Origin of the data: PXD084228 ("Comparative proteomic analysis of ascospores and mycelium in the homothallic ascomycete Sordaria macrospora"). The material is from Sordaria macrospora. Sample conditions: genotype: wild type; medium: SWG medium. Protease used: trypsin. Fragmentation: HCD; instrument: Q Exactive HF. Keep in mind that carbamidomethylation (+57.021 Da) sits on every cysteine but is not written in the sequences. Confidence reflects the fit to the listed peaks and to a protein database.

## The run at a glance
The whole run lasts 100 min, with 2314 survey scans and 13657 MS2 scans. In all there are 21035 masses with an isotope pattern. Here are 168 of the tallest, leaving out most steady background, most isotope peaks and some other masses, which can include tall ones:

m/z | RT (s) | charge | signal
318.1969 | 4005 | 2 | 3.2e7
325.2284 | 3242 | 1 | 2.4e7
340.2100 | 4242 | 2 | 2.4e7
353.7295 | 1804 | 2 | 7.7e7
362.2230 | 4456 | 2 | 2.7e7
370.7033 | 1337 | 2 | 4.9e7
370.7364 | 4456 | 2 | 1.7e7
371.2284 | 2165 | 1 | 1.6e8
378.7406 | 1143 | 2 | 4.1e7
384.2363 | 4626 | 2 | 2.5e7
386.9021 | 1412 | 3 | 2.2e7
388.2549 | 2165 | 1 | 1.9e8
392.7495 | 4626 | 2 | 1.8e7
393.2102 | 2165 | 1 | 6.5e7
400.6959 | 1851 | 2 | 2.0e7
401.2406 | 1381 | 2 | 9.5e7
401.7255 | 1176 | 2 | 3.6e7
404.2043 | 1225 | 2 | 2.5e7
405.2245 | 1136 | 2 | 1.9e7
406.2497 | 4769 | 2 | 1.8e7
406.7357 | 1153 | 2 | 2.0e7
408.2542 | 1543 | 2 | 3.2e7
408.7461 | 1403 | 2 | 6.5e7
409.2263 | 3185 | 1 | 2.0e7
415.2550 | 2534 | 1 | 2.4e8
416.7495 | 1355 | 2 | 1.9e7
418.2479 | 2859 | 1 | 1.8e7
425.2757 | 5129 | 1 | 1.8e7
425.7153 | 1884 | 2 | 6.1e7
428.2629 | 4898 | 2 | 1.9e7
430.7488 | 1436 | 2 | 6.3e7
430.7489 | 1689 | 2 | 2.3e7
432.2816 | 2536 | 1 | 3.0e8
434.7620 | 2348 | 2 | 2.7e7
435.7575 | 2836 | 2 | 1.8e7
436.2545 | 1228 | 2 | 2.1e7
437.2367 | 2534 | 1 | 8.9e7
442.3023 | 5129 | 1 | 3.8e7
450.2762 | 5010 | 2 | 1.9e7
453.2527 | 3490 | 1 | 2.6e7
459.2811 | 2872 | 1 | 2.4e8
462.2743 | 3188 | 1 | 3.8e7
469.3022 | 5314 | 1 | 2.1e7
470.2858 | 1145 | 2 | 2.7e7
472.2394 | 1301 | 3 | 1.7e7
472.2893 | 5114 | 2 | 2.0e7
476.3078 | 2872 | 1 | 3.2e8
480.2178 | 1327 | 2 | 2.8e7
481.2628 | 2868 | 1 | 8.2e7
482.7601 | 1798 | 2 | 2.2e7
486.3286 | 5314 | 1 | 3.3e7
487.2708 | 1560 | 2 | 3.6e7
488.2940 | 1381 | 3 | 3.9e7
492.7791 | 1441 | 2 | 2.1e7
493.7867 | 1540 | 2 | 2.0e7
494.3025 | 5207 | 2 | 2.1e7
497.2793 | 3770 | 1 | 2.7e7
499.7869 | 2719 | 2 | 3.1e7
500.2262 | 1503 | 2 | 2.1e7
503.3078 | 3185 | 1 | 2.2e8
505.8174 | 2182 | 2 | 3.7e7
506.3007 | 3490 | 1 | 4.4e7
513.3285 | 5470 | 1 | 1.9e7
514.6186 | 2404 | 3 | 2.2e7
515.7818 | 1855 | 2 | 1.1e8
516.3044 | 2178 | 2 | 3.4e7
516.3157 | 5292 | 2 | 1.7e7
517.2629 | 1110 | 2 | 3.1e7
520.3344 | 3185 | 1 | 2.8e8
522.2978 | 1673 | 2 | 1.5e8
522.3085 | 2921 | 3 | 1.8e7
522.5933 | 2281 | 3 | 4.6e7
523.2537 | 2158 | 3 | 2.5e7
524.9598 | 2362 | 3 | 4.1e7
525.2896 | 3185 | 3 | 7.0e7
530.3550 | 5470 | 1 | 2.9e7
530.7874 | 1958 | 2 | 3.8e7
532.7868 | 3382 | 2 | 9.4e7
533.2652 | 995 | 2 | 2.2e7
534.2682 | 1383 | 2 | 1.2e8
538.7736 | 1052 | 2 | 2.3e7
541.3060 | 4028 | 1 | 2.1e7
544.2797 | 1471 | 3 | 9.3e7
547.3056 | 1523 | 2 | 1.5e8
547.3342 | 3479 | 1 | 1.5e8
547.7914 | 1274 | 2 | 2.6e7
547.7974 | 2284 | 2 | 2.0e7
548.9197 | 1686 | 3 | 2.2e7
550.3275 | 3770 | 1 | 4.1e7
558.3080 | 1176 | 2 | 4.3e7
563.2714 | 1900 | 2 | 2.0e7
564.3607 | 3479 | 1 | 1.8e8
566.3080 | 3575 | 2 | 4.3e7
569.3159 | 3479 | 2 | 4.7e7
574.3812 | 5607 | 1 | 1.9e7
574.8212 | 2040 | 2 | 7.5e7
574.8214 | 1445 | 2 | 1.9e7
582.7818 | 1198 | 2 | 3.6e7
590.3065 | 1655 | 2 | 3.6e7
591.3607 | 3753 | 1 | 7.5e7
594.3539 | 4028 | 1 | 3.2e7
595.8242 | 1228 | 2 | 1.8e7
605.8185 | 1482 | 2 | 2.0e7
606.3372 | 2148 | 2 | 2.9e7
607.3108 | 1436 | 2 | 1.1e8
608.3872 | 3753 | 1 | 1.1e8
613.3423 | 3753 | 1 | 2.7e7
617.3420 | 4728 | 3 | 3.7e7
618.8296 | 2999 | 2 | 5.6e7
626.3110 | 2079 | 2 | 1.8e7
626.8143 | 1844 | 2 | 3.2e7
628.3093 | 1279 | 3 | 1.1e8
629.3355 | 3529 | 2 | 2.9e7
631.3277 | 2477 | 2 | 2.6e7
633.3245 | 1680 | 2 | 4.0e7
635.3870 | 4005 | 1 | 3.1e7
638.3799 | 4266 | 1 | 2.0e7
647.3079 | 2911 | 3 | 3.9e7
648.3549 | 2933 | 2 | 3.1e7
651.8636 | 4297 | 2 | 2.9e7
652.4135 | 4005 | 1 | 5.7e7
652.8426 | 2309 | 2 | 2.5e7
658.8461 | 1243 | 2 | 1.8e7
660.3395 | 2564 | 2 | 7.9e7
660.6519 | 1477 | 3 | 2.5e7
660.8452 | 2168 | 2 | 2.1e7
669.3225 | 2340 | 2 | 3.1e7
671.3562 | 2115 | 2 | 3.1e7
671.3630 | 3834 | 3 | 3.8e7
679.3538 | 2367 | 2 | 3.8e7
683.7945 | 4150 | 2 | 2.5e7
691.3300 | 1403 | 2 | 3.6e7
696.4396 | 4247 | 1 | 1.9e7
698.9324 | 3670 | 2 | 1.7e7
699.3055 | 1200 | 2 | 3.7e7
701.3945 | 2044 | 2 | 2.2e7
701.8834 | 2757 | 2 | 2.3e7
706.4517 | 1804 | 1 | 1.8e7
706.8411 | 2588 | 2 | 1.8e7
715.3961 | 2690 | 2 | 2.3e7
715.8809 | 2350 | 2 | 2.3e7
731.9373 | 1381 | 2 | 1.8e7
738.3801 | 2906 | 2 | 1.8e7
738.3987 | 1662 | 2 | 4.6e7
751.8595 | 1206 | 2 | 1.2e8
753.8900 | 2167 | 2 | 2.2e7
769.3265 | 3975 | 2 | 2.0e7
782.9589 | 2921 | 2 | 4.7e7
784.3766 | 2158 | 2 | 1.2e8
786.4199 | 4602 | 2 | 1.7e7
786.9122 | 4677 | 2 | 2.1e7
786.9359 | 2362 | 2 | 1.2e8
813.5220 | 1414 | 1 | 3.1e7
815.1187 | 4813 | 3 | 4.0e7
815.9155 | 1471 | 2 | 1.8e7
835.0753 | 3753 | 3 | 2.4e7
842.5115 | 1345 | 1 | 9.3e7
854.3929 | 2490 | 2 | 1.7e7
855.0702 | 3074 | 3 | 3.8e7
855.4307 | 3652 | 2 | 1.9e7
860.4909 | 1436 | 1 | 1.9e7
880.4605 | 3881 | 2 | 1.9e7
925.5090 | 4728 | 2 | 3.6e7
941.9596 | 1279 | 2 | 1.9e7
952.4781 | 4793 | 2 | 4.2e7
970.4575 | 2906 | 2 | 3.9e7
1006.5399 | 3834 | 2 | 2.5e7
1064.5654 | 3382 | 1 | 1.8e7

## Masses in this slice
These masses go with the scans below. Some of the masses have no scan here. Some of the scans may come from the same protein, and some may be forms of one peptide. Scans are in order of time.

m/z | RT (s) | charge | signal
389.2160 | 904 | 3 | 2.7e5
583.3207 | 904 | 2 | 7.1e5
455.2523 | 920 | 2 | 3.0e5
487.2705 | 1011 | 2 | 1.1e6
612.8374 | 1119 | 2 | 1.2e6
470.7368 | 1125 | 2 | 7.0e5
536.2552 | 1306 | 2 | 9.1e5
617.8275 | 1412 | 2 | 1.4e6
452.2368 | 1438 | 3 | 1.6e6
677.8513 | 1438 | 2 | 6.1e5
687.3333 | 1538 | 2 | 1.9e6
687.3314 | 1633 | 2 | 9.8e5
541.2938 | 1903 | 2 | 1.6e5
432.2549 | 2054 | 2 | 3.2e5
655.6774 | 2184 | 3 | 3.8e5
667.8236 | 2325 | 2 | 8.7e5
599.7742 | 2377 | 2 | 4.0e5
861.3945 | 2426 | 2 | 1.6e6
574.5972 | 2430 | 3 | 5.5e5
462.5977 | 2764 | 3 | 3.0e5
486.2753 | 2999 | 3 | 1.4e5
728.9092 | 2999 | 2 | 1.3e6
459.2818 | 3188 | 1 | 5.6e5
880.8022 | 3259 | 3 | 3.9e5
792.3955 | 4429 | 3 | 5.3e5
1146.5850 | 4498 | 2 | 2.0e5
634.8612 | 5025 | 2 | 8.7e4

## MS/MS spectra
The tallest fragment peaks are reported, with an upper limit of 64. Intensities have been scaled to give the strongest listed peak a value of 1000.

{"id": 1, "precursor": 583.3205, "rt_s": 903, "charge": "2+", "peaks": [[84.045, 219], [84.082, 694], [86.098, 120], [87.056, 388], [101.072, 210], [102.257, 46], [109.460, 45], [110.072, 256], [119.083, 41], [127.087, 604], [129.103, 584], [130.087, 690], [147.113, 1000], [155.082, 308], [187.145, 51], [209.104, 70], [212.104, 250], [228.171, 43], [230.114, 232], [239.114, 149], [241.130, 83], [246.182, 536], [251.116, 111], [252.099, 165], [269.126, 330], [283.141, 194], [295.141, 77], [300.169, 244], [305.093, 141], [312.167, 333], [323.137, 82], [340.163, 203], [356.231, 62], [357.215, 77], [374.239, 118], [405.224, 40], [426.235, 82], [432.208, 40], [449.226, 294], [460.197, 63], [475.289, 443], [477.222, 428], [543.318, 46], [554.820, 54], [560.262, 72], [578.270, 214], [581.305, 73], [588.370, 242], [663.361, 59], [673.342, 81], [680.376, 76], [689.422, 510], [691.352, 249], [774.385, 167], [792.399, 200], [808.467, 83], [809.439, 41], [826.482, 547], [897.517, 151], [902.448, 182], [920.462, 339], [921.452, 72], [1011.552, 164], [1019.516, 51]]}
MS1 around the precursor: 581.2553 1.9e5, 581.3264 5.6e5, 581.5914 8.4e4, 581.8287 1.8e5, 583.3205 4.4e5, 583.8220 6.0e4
First choice: GPNAHTITQVK
Confidence: confident, 99%
Fragment assignments: 147.113 (y1); 246.182 (y2); 374.239 (y3); 475.289 (y4); 588.370 (y5); 689.422 (y6); 826.482 (y7); 897.517 (y8); 1011.552 (y9); 155.082 (b2); 269.126 (b3); 340.163 (b4); 477.222 (b5); 239.114 (b5++); 578.270 (b6); 691.352 (b7); 792.399 (b8); 920.462 (b9); 129.103 (y1-H2O); 130.087 (y1-NH3); 228.171 (y2-H2O); 356.231 (y3-H2O); 357.215 (y3-NH3); 808.467 (y7-H2O); 251.116 (b3-H2O); 252.099 (b3-NH3); 323.137 (b4-NH3); 460.197 (b5-NH3); 560.262 (b6-H2O); 673.342 (b7-H2O); 774.385 (b8-H2O); 902.448 (b9-H2O); 127.087 (a2); 241.130 (a3); 312.167 (a4); 449.226 (a5); 663.361 (a7); 209.104 (AH internal); 212.104 (PN internal); 230.114 (TQ internal); 283.141 (PNA internal); 84.045 (imm. Q-NH3); 84.082 (imm. K-NH3); 86.098 (imm. L/I); 87.056 (imm. N); 101.072 (imm. Q); 110.072 (imm. H)

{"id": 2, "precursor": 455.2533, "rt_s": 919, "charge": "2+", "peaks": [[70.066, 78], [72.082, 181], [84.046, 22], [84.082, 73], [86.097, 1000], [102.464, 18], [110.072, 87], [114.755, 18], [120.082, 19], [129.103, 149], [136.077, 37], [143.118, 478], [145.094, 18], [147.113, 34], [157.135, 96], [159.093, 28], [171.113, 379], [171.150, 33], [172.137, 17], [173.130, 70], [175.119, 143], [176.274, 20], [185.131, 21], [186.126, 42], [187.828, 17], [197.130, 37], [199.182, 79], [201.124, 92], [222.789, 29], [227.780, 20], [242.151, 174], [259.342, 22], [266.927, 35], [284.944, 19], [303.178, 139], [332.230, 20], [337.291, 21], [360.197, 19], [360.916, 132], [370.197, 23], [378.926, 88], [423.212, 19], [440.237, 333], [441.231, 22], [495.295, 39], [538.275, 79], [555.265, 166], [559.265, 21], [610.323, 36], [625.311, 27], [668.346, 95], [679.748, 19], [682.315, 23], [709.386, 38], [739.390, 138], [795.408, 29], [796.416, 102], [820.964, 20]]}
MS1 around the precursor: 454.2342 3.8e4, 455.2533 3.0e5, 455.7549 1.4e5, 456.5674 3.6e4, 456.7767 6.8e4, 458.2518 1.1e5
First choice: GLALDHGAR
Confidence: confident, 99%
Fragment assignments: 175.119 (y1); 303.178 (y3); 440.237 (y4); 555.265 (y5); 668.346 (y6); 739.390 (y7); 370.197 (y7++); 171.113 (b2); 242.151 (b3); 423.212 (y4-NH3); 143.118 (a2); 157.135 (LA-CO internal); 185.131 (LA internal); 86.097 (imm. L/I); 110.072 (imm. H)

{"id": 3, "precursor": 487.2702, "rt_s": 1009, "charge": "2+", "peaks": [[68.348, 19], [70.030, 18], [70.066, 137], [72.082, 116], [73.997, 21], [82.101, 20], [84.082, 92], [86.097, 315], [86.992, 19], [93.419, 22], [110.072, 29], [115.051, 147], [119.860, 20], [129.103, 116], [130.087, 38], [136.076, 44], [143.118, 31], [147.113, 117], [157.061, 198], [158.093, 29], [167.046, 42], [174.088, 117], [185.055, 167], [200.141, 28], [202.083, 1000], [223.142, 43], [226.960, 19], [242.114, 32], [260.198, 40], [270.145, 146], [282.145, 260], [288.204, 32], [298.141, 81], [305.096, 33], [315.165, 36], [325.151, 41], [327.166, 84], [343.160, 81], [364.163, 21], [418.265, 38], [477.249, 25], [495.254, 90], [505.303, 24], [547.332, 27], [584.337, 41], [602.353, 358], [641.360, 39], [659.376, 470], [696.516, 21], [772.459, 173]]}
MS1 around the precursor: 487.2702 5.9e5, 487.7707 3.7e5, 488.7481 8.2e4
First choice: SNLGPSGTIK
Confidence: confident, 99%
Fragment assignments: 147.113 (y1); 260.198 (y2); 418.265 (y4); 505.303 (y5); 602.353 (y6); 659.376 (y7); 772.459 (y8); 202.083 (b2); 315.165 (b3); 129.103 (y1-H2O); 130.087 (y1-NH3); 584.337 (y6-H2O); 641.360 (y7-H2O); 185.055 (b2-NH3); 298.141 (b3-NH3); 174.088 (a2); 242.114 (GPS internal); 343.160 (PSGT internal); 70.066 (imm. P); 84.082 (imm. K-NH3); 86.097 (imm. L/I)

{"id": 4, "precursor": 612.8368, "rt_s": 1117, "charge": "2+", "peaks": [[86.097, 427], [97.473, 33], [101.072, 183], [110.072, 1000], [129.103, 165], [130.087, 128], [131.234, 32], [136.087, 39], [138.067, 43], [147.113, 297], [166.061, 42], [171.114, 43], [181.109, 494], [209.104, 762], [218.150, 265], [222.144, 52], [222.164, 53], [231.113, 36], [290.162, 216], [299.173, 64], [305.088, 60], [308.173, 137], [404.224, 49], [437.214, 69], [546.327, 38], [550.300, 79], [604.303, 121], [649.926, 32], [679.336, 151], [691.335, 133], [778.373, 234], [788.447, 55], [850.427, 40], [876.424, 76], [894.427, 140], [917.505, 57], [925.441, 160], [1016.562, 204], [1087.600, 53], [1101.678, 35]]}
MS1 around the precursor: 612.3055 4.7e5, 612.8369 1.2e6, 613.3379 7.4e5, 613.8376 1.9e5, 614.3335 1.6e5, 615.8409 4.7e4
First choice: HAVELENTIAK
Confidence: confident, 99%
Fragment assignments: 147.113 (y1); 218.150 (y2); 546.327 (y5); 788.447 (y7); 917.505 (y8); 1016.562 (y9); 1087.600 (y10); 209.104 (b2); 308.173 (b3); 437.214 (b4); 550.300 (b5); 679.336 (b6); 894.427 (b8); 129.103 (y1-H2O); 130.087 (y1-NH3); 290.162 (b3-H2O); 876.424 (b8-H2O); 181.109 (a2); 171.114 (AV internal); 86.097 (imm. L/I); 110.072 (imm. H)

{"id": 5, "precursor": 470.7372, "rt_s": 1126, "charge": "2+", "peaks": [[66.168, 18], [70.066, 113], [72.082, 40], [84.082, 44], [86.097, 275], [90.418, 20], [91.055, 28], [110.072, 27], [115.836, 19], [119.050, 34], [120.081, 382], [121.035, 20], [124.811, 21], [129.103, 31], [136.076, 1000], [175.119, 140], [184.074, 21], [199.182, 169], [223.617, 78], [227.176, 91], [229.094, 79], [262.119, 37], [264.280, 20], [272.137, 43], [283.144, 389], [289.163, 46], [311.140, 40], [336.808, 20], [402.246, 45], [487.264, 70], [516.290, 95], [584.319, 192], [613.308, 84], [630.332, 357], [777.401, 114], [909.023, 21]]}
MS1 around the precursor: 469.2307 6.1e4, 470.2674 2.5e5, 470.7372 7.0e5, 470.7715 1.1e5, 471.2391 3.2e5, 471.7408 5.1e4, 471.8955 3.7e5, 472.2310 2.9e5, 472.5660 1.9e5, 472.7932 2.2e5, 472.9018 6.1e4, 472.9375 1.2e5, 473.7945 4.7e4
First choice: YFNNINR
Confidence: confident, 99%
Fragment assignments: 175.119 (y1); 289.163 (y2); 402.246 (y3); 516.290 (y4); 630.332 (y5); 777.401 (y6); 311.140 (b2); 272.137 (y2-NH3); 613.308 (y5-NH3); 283.144 (a2); 229.094 (NN internal); 262.119 (FN internal); 86.097 (imm. L/I); 120.081 (imm. F); 136.076 (imm. Y)

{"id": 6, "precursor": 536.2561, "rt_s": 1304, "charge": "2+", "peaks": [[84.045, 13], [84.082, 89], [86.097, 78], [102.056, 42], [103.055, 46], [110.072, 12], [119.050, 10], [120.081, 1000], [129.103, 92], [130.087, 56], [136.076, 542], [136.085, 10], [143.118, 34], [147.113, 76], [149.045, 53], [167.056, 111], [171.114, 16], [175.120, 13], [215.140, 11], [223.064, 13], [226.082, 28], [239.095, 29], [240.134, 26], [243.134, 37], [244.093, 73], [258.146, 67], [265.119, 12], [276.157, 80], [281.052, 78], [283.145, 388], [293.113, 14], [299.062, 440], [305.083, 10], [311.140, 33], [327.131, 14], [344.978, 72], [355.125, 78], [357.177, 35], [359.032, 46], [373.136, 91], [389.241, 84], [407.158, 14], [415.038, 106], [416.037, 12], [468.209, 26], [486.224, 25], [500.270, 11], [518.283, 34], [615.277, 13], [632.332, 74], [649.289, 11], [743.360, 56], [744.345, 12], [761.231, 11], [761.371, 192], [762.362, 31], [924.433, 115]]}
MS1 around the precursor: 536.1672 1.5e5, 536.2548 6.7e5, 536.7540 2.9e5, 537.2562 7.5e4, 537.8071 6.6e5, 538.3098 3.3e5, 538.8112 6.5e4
First choice: FYENELEK
Confidence: confident, 99%
Fragment assignments: 147.113 (y1); 276.157 (y2); 389.241 (y3); 518.283 (y4); 632.332 (y5); 761.371 (y6); 924.433 (y7); 311.140 (b2); 129.103 (y1-H2O); 130.087 (y1-NH3); 258.146 (y2-H2O); 500.270 (y4-H2O); 743.360 (y6-H2O); 744.345 (y6-NH3); 283.145 (a2); 215.140 (EL-CO internal); 226.082 (EN-H2O internal); 243.134 (EL internal); 244.093 (EN internal); 265.119 (YE-CO internal); 293.113 (YE internal); 355.125 (ENE-H2O internal); 357.177 (NEL internal); 373.136 (ENE internal); 407.158 (YEN internal); 486.224 (ENEL internal); 84.045 (imm. E-H2O); 84.082 (imm. K-NH3); 86.097 (imm. L/I); 102.056 (imm. E); 120.081 (imm. F); 136.076 (imm. Y)

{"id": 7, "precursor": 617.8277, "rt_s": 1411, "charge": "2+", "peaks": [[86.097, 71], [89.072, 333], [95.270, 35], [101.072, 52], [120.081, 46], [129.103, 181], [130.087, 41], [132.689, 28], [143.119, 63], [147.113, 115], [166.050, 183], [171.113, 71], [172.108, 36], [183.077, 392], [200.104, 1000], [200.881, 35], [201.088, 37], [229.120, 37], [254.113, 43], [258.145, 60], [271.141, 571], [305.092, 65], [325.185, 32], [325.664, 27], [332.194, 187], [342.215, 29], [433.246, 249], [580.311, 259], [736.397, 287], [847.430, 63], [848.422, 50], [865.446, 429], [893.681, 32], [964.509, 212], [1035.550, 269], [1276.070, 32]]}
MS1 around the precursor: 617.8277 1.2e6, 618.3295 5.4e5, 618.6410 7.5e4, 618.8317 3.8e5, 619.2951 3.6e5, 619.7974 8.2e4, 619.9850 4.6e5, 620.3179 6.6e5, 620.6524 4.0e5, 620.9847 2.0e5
First choice: AQAVEGVFTGQK
Confidence: confident, 99%
Fragment assignments: 147.113 (y1); 332.194 (y3); 433.246 (y4); 580.311 (y5); 736.397 (y7); 865.446 (y8); 964.509 (y9); 1035.550 (y10); 200.104 (b2); 271.141 (b3); 129.103 (y1-H2O); 130.087 (y1-NH3); 258.145 (y2-NH3); 847.430 (y8-H2O); 848.422 (y8-NH3); 183.077 (b2-NH3); 254.113 (b3-NH3); 172.108 (a2); 143.119 (AV-CO internal); 171.113 (AV internal); 229.120 (VE internal); 101.072 (imm. Q); 120.081 (imm. F)

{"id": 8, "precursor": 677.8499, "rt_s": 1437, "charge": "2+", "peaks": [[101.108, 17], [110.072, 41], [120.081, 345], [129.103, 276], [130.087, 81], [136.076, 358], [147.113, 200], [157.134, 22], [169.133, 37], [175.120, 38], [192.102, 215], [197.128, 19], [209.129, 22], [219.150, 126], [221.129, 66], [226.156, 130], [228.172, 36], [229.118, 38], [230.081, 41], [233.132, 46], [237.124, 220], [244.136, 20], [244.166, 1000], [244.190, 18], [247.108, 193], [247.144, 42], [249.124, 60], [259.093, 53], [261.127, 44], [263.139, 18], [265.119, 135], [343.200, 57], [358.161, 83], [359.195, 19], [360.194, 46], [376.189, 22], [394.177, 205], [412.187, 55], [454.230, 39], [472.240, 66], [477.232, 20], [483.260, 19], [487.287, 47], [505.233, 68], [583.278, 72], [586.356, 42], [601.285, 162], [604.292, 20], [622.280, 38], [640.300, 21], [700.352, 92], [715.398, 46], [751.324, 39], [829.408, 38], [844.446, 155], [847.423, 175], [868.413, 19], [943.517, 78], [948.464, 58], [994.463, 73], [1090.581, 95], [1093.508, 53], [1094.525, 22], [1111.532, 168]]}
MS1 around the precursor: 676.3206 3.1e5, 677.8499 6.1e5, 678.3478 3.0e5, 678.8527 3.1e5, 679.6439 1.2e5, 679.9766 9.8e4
First choice: YTFVEEVKDPK
Confidence: confident, 99%
Fragment assignments: 147.113 (y1); 244.166 (y2); 359.195 (y3); 487.287 (y4); 586.356 (y5); 715.398 (y6); 844.446 (y7); 943.517 (y8); 1090.581 (y9); 265.119 (b2); 412.187 (b3); 640.300 (b5); 868.413 (b7); 1111.532 (b9); 129.103 (y1-H2O); 130.087 (y1-NH3); 226.156 (y2-H2O); 247.108 (b2-H2O); 394.177 (b3-H2O); 751.324 (b6-H2O); 237.124 (a2); 219.150 (FV-CO internal); 221.129 (TF-CO internal); 228.172 (VK internal); 229.118 (VE internal); 247.144 (FV internal); 249.124 (TF internal); 259.093 (EE internal); 343.200 (VKD internal); 358.161 (VEE internal); 376.189 (FVE internal); 472.240 (EVKD internal); 477.232 (TFVE internal); 505.233 (FVEE internal); 101.108 (imm. K); 120.081 (imm. F); 136.076 (imm. Y)

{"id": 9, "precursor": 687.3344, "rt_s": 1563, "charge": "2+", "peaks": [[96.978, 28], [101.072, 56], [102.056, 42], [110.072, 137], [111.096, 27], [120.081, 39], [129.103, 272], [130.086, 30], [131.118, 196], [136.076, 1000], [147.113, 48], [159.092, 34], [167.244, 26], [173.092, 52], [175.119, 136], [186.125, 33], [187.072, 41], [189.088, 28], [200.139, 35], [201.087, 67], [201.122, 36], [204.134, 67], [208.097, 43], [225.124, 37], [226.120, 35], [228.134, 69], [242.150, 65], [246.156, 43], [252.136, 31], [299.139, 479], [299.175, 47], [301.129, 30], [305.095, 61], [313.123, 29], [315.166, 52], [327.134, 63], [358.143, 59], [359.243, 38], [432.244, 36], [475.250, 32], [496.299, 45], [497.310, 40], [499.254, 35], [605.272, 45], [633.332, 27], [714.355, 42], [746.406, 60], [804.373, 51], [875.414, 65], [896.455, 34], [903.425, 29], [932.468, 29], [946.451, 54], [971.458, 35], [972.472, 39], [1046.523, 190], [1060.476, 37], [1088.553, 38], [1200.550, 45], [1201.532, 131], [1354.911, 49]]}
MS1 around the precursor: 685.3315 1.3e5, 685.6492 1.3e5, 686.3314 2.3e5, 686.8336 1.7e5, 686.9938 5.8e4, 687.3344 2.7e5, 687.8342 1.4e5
First choice: EALNAAEEAADAAK
Confidence: probable, 90%
Other contenders: YYGGWADKVEGK as its M+1 isotope [unlikely, 5%]
Fragment assignments, taking the likeliest candidate: 147.113 (y1); 475.250 (y5); 804.373 (y8); 875.414 (y9); 946.451 (y10); 1060.476 (y11); 201.087 (b2); 499.254 (b5); 129.103 (y1-H2O); 130.086 (y1-NH3); 200.139 (y2-H2O); 201.122 (y2-NH3); 102.056 (a1); 173.092 (a2)

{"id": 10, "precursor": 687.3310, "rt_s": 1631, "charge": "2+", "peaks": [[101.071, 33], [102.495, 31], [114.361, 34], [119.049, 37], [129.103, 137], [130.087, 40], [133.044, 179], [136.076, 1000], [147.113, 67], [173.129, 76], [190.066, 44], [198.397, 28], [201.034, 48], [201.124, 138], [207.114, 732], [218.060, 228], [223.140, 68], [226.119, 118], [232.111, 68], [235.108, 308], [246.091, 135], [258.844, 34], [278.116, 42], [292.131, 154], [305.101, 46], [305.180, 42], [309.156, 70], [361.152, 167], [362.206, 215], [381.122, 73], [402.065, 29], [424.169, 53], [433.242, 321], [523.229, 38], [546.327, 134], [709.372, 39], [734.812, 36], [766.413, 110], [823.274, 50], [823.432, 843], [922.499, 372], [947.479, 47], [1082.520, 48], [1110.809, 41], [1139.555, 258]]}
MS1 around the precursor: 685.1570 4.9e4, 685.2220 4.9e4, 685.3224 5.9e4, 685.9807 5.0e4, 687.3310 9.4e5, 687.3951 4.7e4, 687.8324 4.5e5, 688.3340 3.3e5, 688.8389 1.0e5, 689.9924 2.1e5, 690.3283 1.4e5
First choice: AYGCVGGYIAGSAK
Confidence: confident, 99%
Fragment assignments: 147.113 (y1); 305.180 (y3); 362.206 (y4); 433.242 (y5); 546.327 (y6); 766.413 (y8); 823.432 (y9); 922.499 (y10); 1082.520 (y11); 1139.555 (y12); 235.108 (b2); 292.131 (b3); 129.103 (y1-H2O); 130.087 (y1-NH3); 201.124 (y2-NH3); 207.114 (a2); 190.066 (GC-CO internal); 218.060 (GC internal); 278.116 (GGY internal); 381.122 (YGC internal); 133.044 (imm. C(cam)); 136.076 (imm. Y)

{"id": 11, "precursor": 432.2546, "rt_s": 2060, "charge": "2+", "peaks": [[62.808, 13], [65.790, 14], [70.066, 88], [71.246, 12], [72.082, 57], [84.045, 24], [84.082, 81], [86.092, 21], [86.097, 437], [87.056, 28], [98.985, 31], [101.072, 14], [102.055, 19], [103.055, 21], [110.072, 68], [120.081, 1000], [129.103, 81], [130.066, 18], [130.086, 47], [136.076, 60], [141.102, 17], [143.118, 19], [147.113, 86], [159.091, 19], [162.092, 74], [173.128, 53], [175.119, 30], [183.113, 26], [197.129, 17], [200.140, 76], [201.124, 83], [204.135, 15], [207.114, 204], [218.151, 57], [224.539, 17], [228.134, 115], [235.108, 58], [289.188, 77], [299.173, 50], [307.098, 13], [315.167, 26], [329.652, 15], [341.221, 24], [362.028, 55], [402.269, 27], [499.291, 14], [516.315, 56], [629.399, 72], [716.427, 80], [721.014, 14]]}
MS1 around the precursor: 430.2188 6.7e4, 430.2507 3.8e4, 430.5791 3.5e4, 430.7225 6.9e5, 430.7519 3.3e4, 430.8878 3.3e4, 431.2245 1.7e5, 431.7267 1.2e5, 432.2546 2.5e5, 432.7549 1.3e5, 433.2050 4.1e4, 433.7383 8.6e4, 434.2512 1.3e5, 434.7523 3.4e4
First choice: FSLNLAAK
Confidence: confident, 99%
Fragment assignments: 147.113 (y1); 218.151 (y2); 289.188 (y3); 402.269 (y4); 516.315 (y5); 629.399 (y6); 716.427 (y7); 235.108 (b2); 129.103 (y1-H2O); 130.086 (y1-NH3); 200.140 (y2-H2O); 201.124 (y2-NH3); 499.291 (y5-NH3); 207.114 (a2); 228.134 (LN internal); 299.173 (NLA internal); 315.167 (SLN internal); 341.221 (LNL internal); 84.082 (imm. K-NH3); 86.097 (imm. L/I); 87.056 (imm. N); 120.081 (imm. F)

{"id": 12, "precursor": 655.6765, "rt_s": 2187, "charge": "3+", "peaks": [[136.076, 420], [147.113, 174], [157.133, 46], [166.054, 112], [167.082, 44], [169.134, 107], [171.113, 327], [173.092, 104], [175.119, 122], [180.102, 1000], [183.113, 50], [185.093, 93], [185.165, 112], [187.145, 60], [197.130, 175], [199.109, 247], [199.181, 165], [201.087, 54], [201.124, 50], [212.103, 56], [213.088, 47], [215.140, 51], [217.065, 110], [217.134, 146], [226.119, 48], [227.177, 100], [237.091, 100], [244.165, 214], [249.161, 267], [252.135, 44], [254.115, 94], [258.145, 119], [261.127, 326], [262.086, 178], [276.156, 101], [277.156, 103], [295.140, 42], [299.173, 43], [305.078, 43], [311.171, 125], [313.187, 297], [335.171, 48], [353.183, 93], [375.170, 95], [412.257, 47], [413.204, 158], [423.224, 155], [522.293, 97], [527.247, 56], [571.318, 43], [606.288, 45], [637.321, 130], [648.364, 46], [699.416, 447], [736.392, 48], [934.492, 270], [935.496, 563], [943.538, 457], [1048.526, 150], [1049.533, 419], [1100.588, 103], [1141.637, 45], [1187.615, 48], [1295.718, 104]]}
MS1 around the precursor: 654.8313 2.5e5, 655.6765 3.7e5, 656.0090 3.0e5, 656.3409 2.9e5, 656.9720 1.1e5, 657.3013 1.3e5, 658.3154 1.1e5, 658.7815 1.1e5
First choice: [Acetyl]-ASPTPSSPGPTPFPTRPTK
Confidence: probable, 90%
Fragment assignments: 147.113 (y1); 699.416 (y6); 943.538 (y8); 1141.637 (y10); 571.318 (y10++); 1295.718 (y12); 648.364 (y12++); 201.087 (b2); 173.092 (a2)
Probably co-isolated: IM[Oxidation]NPTVDVFEK [z=2] - 261.127 (b2); 276.156 (y2); 375.170 (b3); 423.224 (y3); 522.293 (y4); 637.321 (y5); 736.392 (y6); 934.492 (y8); 1048.526 (y9)

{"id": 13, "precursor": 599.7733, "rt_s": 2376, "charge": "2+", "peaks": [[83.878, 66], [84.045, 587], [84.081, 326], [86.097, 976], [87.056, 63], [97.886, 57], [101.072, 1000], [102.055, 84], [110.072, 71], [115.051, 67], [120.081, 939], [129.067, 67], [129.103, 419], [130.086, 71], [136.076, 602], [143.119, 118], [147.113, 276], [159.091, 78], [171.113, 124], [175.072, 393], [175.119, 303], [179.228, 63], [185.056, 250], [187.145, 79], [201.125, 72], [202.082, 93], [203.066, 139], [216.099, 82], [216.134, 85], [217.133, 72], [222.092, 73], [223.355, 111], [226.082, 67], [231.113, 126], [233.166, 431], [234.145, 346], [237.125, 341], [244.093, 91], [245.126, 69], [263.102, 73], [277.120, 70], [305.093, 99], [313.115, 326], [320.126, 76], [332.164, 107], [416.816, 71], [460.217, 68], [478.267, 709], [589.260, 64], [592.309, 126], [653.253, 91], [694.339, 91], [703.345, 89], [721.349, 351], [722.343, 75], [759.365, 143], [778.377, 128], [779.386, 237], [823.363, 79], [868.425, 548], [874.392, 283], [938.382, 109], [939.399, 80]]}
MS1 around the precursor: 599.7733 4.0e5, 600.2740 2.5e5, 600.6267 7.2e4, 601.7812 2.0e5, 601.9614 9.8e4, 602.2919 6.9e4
First choice: DSQFENPFSK
Confidence: confident, 99%
Fragment assignments: 147.113 (y1); 234.145 (y2); 478.267 (y4); 592.309 (y5); 721.349 (y6); 868.425 (y7); 203.066 (b2); 129.103 (y1-H2O); 130.086 (y1-NH3); 216.134 (y2-H2O); 703.345 (y6-H2O); 185.056 (b2-H2O); 313.115 (b3-H2O); 175.072 (a2); 84.045 (imm. E-H2O); 84.081 (imm. K-NH3); 87.056 (imm. N); 101.072 (imm. Q); 102.055 (imm. E); 120.081 (imm. F)

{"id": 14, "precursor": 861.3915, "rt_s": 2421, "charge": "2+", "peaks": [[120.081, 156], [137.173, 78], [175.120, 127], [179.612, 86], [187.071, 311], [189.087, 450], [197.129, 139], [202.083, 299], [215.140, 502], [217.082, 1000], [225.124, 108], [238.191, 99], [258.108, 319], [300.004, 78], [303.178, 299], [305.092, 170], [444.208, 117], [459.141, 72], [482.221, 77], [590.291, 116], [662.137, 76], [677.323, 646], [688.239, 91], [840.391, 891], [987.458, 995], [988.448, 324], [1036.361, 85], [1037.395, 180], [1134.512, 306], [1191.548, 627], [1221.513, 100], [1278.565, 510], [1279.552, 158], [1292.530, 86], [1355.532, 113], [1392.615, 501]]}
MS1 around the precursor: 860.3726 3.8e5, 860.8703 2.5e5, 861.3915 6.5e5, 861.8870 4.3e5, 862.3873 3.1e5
First choice: SEINSGFFYSSAEQR
Confidence: confident, 99%
Fragment assignments: 175.120 (y1); 303.178 (y2); 590.291 (y5); 677.323 (y6); 840.391 (y7); 987.458 (y8); 1134.512 (y9); 1191.548 (y10); 1278.565 (y11); 1392.615 (y12); 217.082 (b2); 444.208 (b4); 189.087 (a2); 202.083 (NS internal); 258.108 (EQ internal); 120.081 (imm. F)

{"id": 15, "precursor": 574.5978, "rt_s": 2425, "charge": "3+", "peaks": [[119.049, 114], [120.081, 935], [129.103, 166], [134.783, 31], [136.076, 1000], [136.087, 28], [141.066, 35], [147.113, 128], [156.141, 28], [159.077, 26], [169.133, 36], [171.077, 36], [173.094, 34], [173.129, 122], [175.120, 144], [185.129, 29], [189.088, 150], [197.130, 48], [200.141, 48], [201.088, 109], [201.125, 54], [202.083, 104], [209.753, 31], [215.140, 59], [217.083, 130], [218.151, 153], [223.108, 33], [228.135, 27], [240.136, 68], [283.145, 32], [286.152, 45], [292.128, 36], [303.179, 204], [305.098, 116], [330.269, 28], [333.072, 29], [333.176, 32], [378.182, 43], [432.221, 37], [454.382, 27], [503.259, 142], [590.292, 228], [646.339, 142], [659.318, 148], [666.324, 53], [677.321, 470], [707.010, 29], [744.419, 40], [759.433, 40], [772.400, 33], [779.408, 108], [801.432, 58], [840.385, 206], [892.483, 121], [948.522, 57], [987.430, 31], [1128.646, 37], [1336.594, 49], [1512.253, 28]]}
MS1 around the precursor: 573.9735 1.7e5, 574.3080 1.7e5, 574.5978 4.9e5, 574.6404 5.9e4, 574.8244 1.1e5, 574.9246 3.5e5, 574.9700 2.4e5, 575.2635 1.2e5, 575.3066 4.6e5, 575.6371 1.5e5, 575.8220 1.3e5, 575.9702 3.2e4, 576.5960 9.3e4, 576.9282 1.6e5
The same neutral mass as scan 14, in a different charge state and at about the same time. Recurring here: that scan's b2, y1, y2, y5, y6 and y7.
First choice: SEINSGFFYSSAEQR
Confidence: confident, 99%
Fragment assignments: 175.120 (y1); 303.179 (y2); 432.221 (y3); 503.259 (y4); 590.292 (y5); 677.321 (y6); 840.385 (y7); 217.083 (b2); 286.152 (y2-NH3); 659.318 (y6-H2O); 189.088 (a2); 141.066 (SA-H2O internal); 159.077 (SA internal); 173.094 (AE-CO internal); 200.141 (IN-CO internal); 201.088 (AE internal); 202.083 (NS internal); 228.135 (IN internal); 292.128 (SGF internal); 120.081 (imm. F); 136.076 (imm. Y)

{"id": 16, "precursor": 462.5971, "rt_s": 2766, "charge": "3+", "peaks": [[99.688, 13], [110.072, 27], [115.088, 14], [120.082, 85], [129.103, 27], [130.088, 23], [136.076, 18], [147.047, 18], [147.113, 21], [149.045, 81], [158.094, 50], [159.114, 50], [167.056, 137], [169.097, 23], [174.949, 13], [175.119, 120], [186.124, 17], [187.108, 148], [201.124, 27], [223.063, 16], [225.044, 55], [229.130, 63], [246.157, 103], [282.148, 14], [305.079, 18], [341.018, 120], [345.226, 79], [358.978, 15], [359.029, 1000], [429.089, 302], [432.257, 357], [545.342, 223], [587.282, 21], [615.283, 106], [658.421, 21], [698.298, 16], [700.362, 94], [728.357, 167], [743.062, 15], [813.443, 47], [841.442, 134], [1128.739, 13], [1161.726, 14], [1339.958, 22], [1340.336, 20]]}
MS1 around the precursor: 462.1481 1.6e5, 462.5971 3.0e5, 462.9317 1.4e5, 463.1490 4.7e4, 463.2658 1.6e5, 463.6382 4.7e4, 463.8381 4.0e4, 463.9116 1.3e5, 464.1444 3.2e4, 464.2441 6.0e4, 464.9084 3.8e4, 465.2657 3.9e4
First choice: DVDRELLLSVAR
Confidence: confident, 99%
Fragment assignments: 175.119 (y1); 246.157 (y2); 345.226 (y3); 432.257 (y4); 545.342 (y5); 658.421 (y6); 615.283 (b5); 728.357 (b6); 841.442 (b7); 158.094 (y1-NH3); 229.130 (y2-NH3); 187.108 (a2); 587.282 (a5); 700.362 (a6); 813.443 (a7)

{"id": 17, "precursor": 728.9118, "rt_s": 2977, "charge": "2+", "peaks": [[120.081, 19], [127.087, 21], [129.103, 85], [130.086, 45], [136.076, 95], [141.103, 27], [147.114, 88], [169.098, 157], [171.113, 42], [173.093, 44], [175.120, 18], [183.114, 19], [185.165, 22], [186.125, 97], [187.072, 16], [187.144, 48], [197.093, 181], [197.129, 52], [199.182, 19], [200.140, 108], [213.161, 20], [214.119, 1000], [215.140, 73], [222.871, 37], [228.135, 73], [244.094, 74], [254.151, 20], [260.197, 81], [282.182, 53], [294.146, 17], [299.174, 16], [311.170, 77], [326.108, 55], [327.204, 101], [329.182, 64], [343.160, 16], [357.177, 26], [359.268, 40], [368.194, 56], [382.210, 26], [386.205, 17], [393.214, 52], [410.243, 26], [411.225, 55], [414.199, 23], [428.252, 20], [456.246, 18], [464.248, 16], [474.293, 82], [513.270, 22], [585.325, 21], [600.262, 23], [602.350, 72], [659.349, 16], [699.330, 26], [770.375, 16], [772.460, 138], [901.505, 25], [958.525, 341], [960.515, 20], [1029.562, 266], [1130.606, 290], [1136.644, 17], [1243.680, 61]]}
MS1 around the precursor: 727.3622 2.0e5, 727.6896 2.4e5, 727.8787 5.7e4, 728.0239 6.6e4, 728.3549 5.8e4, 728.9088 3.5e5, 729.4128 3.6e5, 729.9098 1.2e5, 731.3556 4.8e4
First choice: VNITAGEGLQDVLK
Confidence: probable, 90%
Fragment assignments: 147.114 (y1); 260.197 (y2); 359.268 (y3); 474.293 (y4); 602.350 (y5); 772.460 (y7); 901.505 (y8); 958.525 (y9); 1029.562 (y10); 1130.606 (y11); 1243.680 (y12); 214.119 (b2); 327.204 (b3); 428.252 (b4); 129.103 (y1-H2O); 130.086 (y1-NH3); 585.325 (y5-NH3); 197.093 (b2-NH3); 410.243 (b4-H2O); 411.225 (b4-NH3); 186.125 (a2); 171.113 (GL internal); 173.093 (TA internal); 185.165 (VL-CO internal); 187.072 (GE internal); 187.144 (IT-CO internal); 197.129 (IT-H2O internal); 200.140 (NI-CO internal); 213.161 (VL internal); 215.140 (IT internal); 228.135 (NI internal); 244.094 (QD internal); 299.174 (GLQ internal); 311.170 (NIT-H2O internal); 329.182 (NIT internal); 343.160 (QDV internal); 357.177 (LQD internal); 414.199 (GLQD internal); 456.246 (LQDV internal)

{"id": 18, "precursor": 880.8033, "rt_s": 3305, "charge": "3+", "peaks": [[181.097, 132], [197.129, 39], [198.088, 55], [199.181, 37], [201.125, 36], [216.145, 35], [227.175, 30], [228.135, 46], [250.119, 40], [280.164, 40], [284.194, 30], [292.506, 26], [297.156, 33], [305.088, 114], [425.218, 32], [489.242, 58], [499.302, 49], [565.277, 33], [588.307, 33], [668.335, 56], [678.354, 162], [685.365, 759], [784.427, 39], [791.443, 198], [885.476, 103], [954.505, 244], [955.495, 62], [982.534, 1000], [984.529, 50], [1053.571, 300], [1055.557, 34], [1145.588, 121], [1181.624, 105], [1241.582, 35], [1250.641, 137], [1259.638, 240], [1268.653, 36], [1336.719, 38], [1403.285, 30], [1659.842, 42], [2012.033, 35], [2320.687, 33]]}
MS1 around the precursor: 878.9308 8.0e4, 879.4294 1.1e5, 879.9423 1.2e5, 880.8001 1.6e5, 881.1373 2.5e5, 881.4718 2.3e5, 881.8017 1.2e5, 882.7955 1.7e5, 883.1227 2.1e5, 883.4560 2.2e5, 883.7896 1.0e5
First choice: LLADHQIYVQSINYPTVPVGQER
Confidence: confident, 99%
Fragment assignments: 489.242 (y4); 588.307 (y5); 685.365 (y6); 784.427 (y7); 885.476 (y8); 982.534 (y9); 1145.588 (y10); 1259.638 (y11); 227.175 (b2); 678.354 (b6); 791.443 (b7); 954.505 (b8); 1053.571 (b9); 1181.624 (b10); 1268.653 (b11); 668.335 (y6-NH3); 1250.641 (b11-H2O); 199.181 (a2); 197.129 (VP internal); 201.125 (SI internal); 228.135 (VQ internal)

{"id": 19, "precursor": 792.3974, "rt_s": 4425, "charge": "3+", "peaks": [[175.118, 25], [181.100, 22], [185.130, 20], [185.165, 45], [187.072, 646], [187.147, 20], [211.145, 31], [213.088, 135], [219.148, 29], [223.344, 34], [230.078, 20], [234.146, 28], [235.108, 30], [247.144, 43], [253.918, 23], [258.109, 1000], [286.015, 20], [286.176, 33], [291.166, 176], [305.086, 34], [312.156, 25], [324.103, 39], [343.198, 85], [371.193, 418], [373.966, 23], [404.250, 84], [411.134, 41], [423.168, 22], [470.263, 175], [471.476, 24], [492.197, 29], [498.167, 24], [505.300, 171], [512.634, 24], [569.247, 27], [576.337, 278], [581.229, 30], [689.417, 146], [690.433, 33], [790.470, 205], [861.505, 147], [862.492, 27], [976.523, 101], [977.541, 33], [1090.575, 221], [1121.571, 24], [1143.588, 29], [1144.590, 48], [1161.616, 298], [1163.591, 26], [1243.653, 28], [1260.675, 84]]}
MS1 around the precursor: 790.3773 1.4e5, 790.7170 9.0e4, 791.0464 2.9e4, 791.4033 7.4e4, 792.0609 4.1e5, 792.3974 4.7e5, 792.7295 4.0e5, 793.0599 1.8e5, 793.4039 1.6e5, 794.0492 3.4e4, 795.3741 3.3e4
First choice: DAALVFSSCYVANDATLATLGSK as its M+1 isotope
Confidence: confident, 99%
Fragment assignments: 234.146 (y2); 291.166 (y3); 404.250 (y4); 505.300 (y5); 576.337 (y6); 689.417 (y7); 790.470 (y8); 861.505 (y9); 976.523 (y10); 1090.575 (y11); 1161.616 (y12); 1260.675 (y13); 187.072 (b2); 258.109 (b3); 371.193 (b4); 470.263 (b5); 1144.590 (y12-NH3); 1243.653 (y13-NH3); 1121.571 (y22-NH3++); 343.198 (a4); 185.130 (AL internal); 219.148 (VF-CO internal); 230.078 (ND internal); 235.108 (FS internal); 247.144 (VF internal); 286.176 (ATL internal); 324.103 (CY internal); 411.134 (SCY internal); 423.168 (CYV internal); 498.167 (SSCY internal)

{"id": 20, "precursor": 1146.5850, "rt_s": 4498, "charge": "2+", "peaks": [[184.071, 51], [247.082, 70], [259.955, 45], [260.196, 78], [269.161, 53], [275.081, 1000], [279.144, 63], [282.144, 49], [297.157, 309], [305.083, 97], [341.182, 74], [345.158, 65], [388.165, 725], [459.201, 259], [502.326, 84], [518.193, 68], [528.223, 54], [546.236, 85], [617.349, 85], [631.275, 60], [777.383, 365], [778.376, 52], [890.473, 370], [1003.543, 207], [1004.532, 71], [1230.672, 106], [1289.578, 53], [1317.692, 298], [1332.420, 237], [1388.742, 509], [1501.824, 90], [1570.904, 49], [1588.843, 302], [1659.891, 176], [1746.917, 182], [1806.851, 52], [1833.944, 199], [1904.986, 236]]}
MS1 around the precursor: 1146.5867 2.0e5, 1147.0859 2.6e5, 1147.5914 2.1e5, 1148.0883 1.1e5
First choice: NCIASSASIASNLLLCDELLK
Confidence: confident, 99%
Fragment assignments: 260.196 (y2); 502.326 (y4); 617.349 (y5); 777.383 (y6); 890.473 (y7); 1003.543 (y8); 1230.672 (y10); 1317.692 (y11); 1388.742 (y12); 1501.824 (y13); 1588.843 (y14); 1659.891 (y15); 1746.917 (y16); 1833.944 (y17); 1904.986 (y18); 275.081 (b2); 388.165 (b3); 459.201 (b4); 546.236 (b5); 528.223 (b5-H2O); 247.082 (a2); 345.158 (CIA internal); 518.193 (LCDE internal)

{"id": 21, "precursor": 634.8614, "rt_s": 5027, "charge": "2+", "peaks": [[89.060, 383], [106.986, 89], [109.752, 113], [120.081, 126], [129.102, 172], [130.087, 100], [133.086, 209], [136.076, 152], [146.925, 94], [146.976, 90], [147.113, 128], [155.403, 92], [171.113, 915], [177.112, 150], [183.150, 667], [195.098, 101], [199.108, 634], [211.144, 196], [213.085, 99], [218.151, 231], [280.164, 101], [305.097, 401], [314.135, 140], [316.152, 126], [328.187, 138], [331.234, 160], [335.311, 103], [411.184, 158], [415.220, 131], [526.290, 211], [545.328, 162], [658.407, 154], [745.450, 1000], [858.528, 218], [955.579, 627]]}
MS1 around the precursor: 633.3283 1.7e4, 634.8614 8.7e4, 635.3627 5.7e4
First choice: [Formyl]-GIDPLSLDVLAK
Confidence: probable, 85%
Other contenders: none of these [unlikely, 15%]
Fragment assignments: 147.113 (y1); 218.151 (y2); 331.234 (y3); 545.328 (y5); 658.407 (y6); 745.450 (y7); 858.528 (y8); 955.579 (y9); 199.108 (b2); 314.135 (b3); 411.184 (b4); 129.102 (y1-H2O); 130.087 (y1-NH3); 171.113 (a2); 183.150 (PL-CO internal); 211.144 (PL internal); 213.085 (DP internal); 316.152 (SLD internal); 328.187 (LDV internal); 415.220 (SLDV internal); 526.290 (PLSLD internal)

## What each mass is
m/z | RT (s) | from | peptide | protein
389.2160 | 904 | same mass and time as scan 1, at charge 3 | GPNAHTITQVK | T-complex protein 1 subunit zeta (A0A8S8ZLC5)
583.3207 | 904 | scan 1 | GPNAHTITQVK | T-complex protein 1 subunit zeta (A0A8S8ZLC5)
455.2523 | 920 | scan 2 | GLALDHGAR | T-complex protein 1 subunit zeta (A0A8S8ZLC5)
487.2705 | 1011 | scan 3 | SNLGPSGTIK | T-complex protein 1 subunit zeta (A0A8S8ZLC5)
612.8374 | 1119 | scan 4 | HAVELENTIAK | 5-aminolevulinate synthase (A0A8S8ZPQ8)
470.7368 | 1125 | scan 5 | YFNNINR | 5-aminolevulinate synthase (A0A8S8ZPQ8)
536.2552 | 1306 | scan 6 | FYENELEK | 5-aminolevulinate synthase (A0A8S8ZPQ8)
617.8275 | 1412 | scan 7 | AQAVEGVFTGQK | 5-aminolevulinate synthase (A0A8S8ZPQ8)
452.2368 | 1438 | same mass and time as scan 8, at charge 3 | YTFVEEVKDPK | T-complex protein 1 subunit zeta (A0A8S8ZLC5)
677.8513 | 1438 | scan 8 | YTFVEEVKDPK | T-complex protein 1 subunit zeta (A0A8S8ZLC5)
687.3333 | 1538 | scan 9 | EALNAAEEAADAAK | 5-aminolevulinate synthase (A0A8S8ZPQ8)
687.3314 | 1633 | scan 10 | AYGCVGGYIAGSAK | 5-aminolevulinate synthase (A0A8S8ZPQ8)
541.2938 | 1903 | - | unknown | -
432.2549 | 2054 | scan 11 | FSLNLAAK | Aminopeptidase (A0A8S8ZP02)
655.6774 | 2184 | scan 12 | [Acetyl]-ASPTPSSPGPTPFPTRPTK | FAD-dependent oxidoreductase 2 FAD-binding domain-containing protein (A0A8S8ZZ36)
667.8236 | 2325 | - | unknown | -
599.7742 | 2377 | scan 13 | DSQFENPFSK | FAD-dependent oxidoreductase 2 FAD-binding domain-containing protein (A0A8S8ZZ36)
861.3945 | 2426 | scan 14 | SEINSGFFYSSAEQR | T-complex protein 1 subunit zeta (A0A8S8ZLC5)
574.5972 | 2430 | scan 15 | SEINSGFFYSSAEQR | T-complex protein 1 subunit zeta (A0A8S8ZLC5)
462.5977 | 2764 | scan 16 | DVDRELLLSVAR | T-complex protein 1 subunit zeta (A0A8S8ZLC5)
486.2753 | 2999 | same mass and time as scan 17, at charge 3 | VNITAGEGLQDVLK | T-complex protein 1 subunit zeta (A0A8S8ZLC5)
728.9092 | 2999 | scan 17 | VNITAGEGLQDVLK | T-complex protein 1 subunit zeta (A0A8S8ZLC5)
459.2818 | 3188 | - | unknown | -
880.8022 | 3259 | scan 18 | LLADHQIYVQSINYPTVPVGQER | 5-aminolevulinate synthase (A0A8S8ZPQ8)
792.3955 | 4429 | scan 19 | DAALVFSSCYVANDATLATLGSK as its M+1 isotope | 5-aminolevulinate synthase (A0A8S8ZPQ8)
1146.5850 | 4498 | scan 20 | NCIASSASIASNLLLCDELLK | T-complex protein 1 subunit zeta (A0A8S8ZLC5)
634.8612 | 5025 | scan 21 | [Formyl]-GIDPLSLDVLAK | T-complex protein 1 subunit zeta (A0A8S8ZLC5)

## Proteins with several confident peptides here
- Scans 1, 2, 3, 8, 14, 15, 16, 17, 20 and 21: 9 peptides of T-complex protein 1 subunit zeta (SMACR_06051, A0A8S8ZLC5). These scans cover residues 22-45, 142-153, 209-217, 242-256, 297-308, 361-371, 379-389 and 505-525 of its 544 residues.
- Scans 4, 5, 6, 7, 9, 10, 18 and 19: 8 peptides of 5-aminolevulinate synthase (SMACR_05362, A0A8S8ZPQ8). These scans cover residues 90-101, 140-147, 156-162, 223-233, 238-260, 392-405, 491-513 and 611-624 of its 631 residues.
- Scans 12 and 13: 2 peptides of FAD-dependent oxidoreductase 2 FAD-binding domain-containing protein (SMACR_03624, A0A8S8ZZ36). These scans cover residues 2-20 and 460-469 of its 592 residues.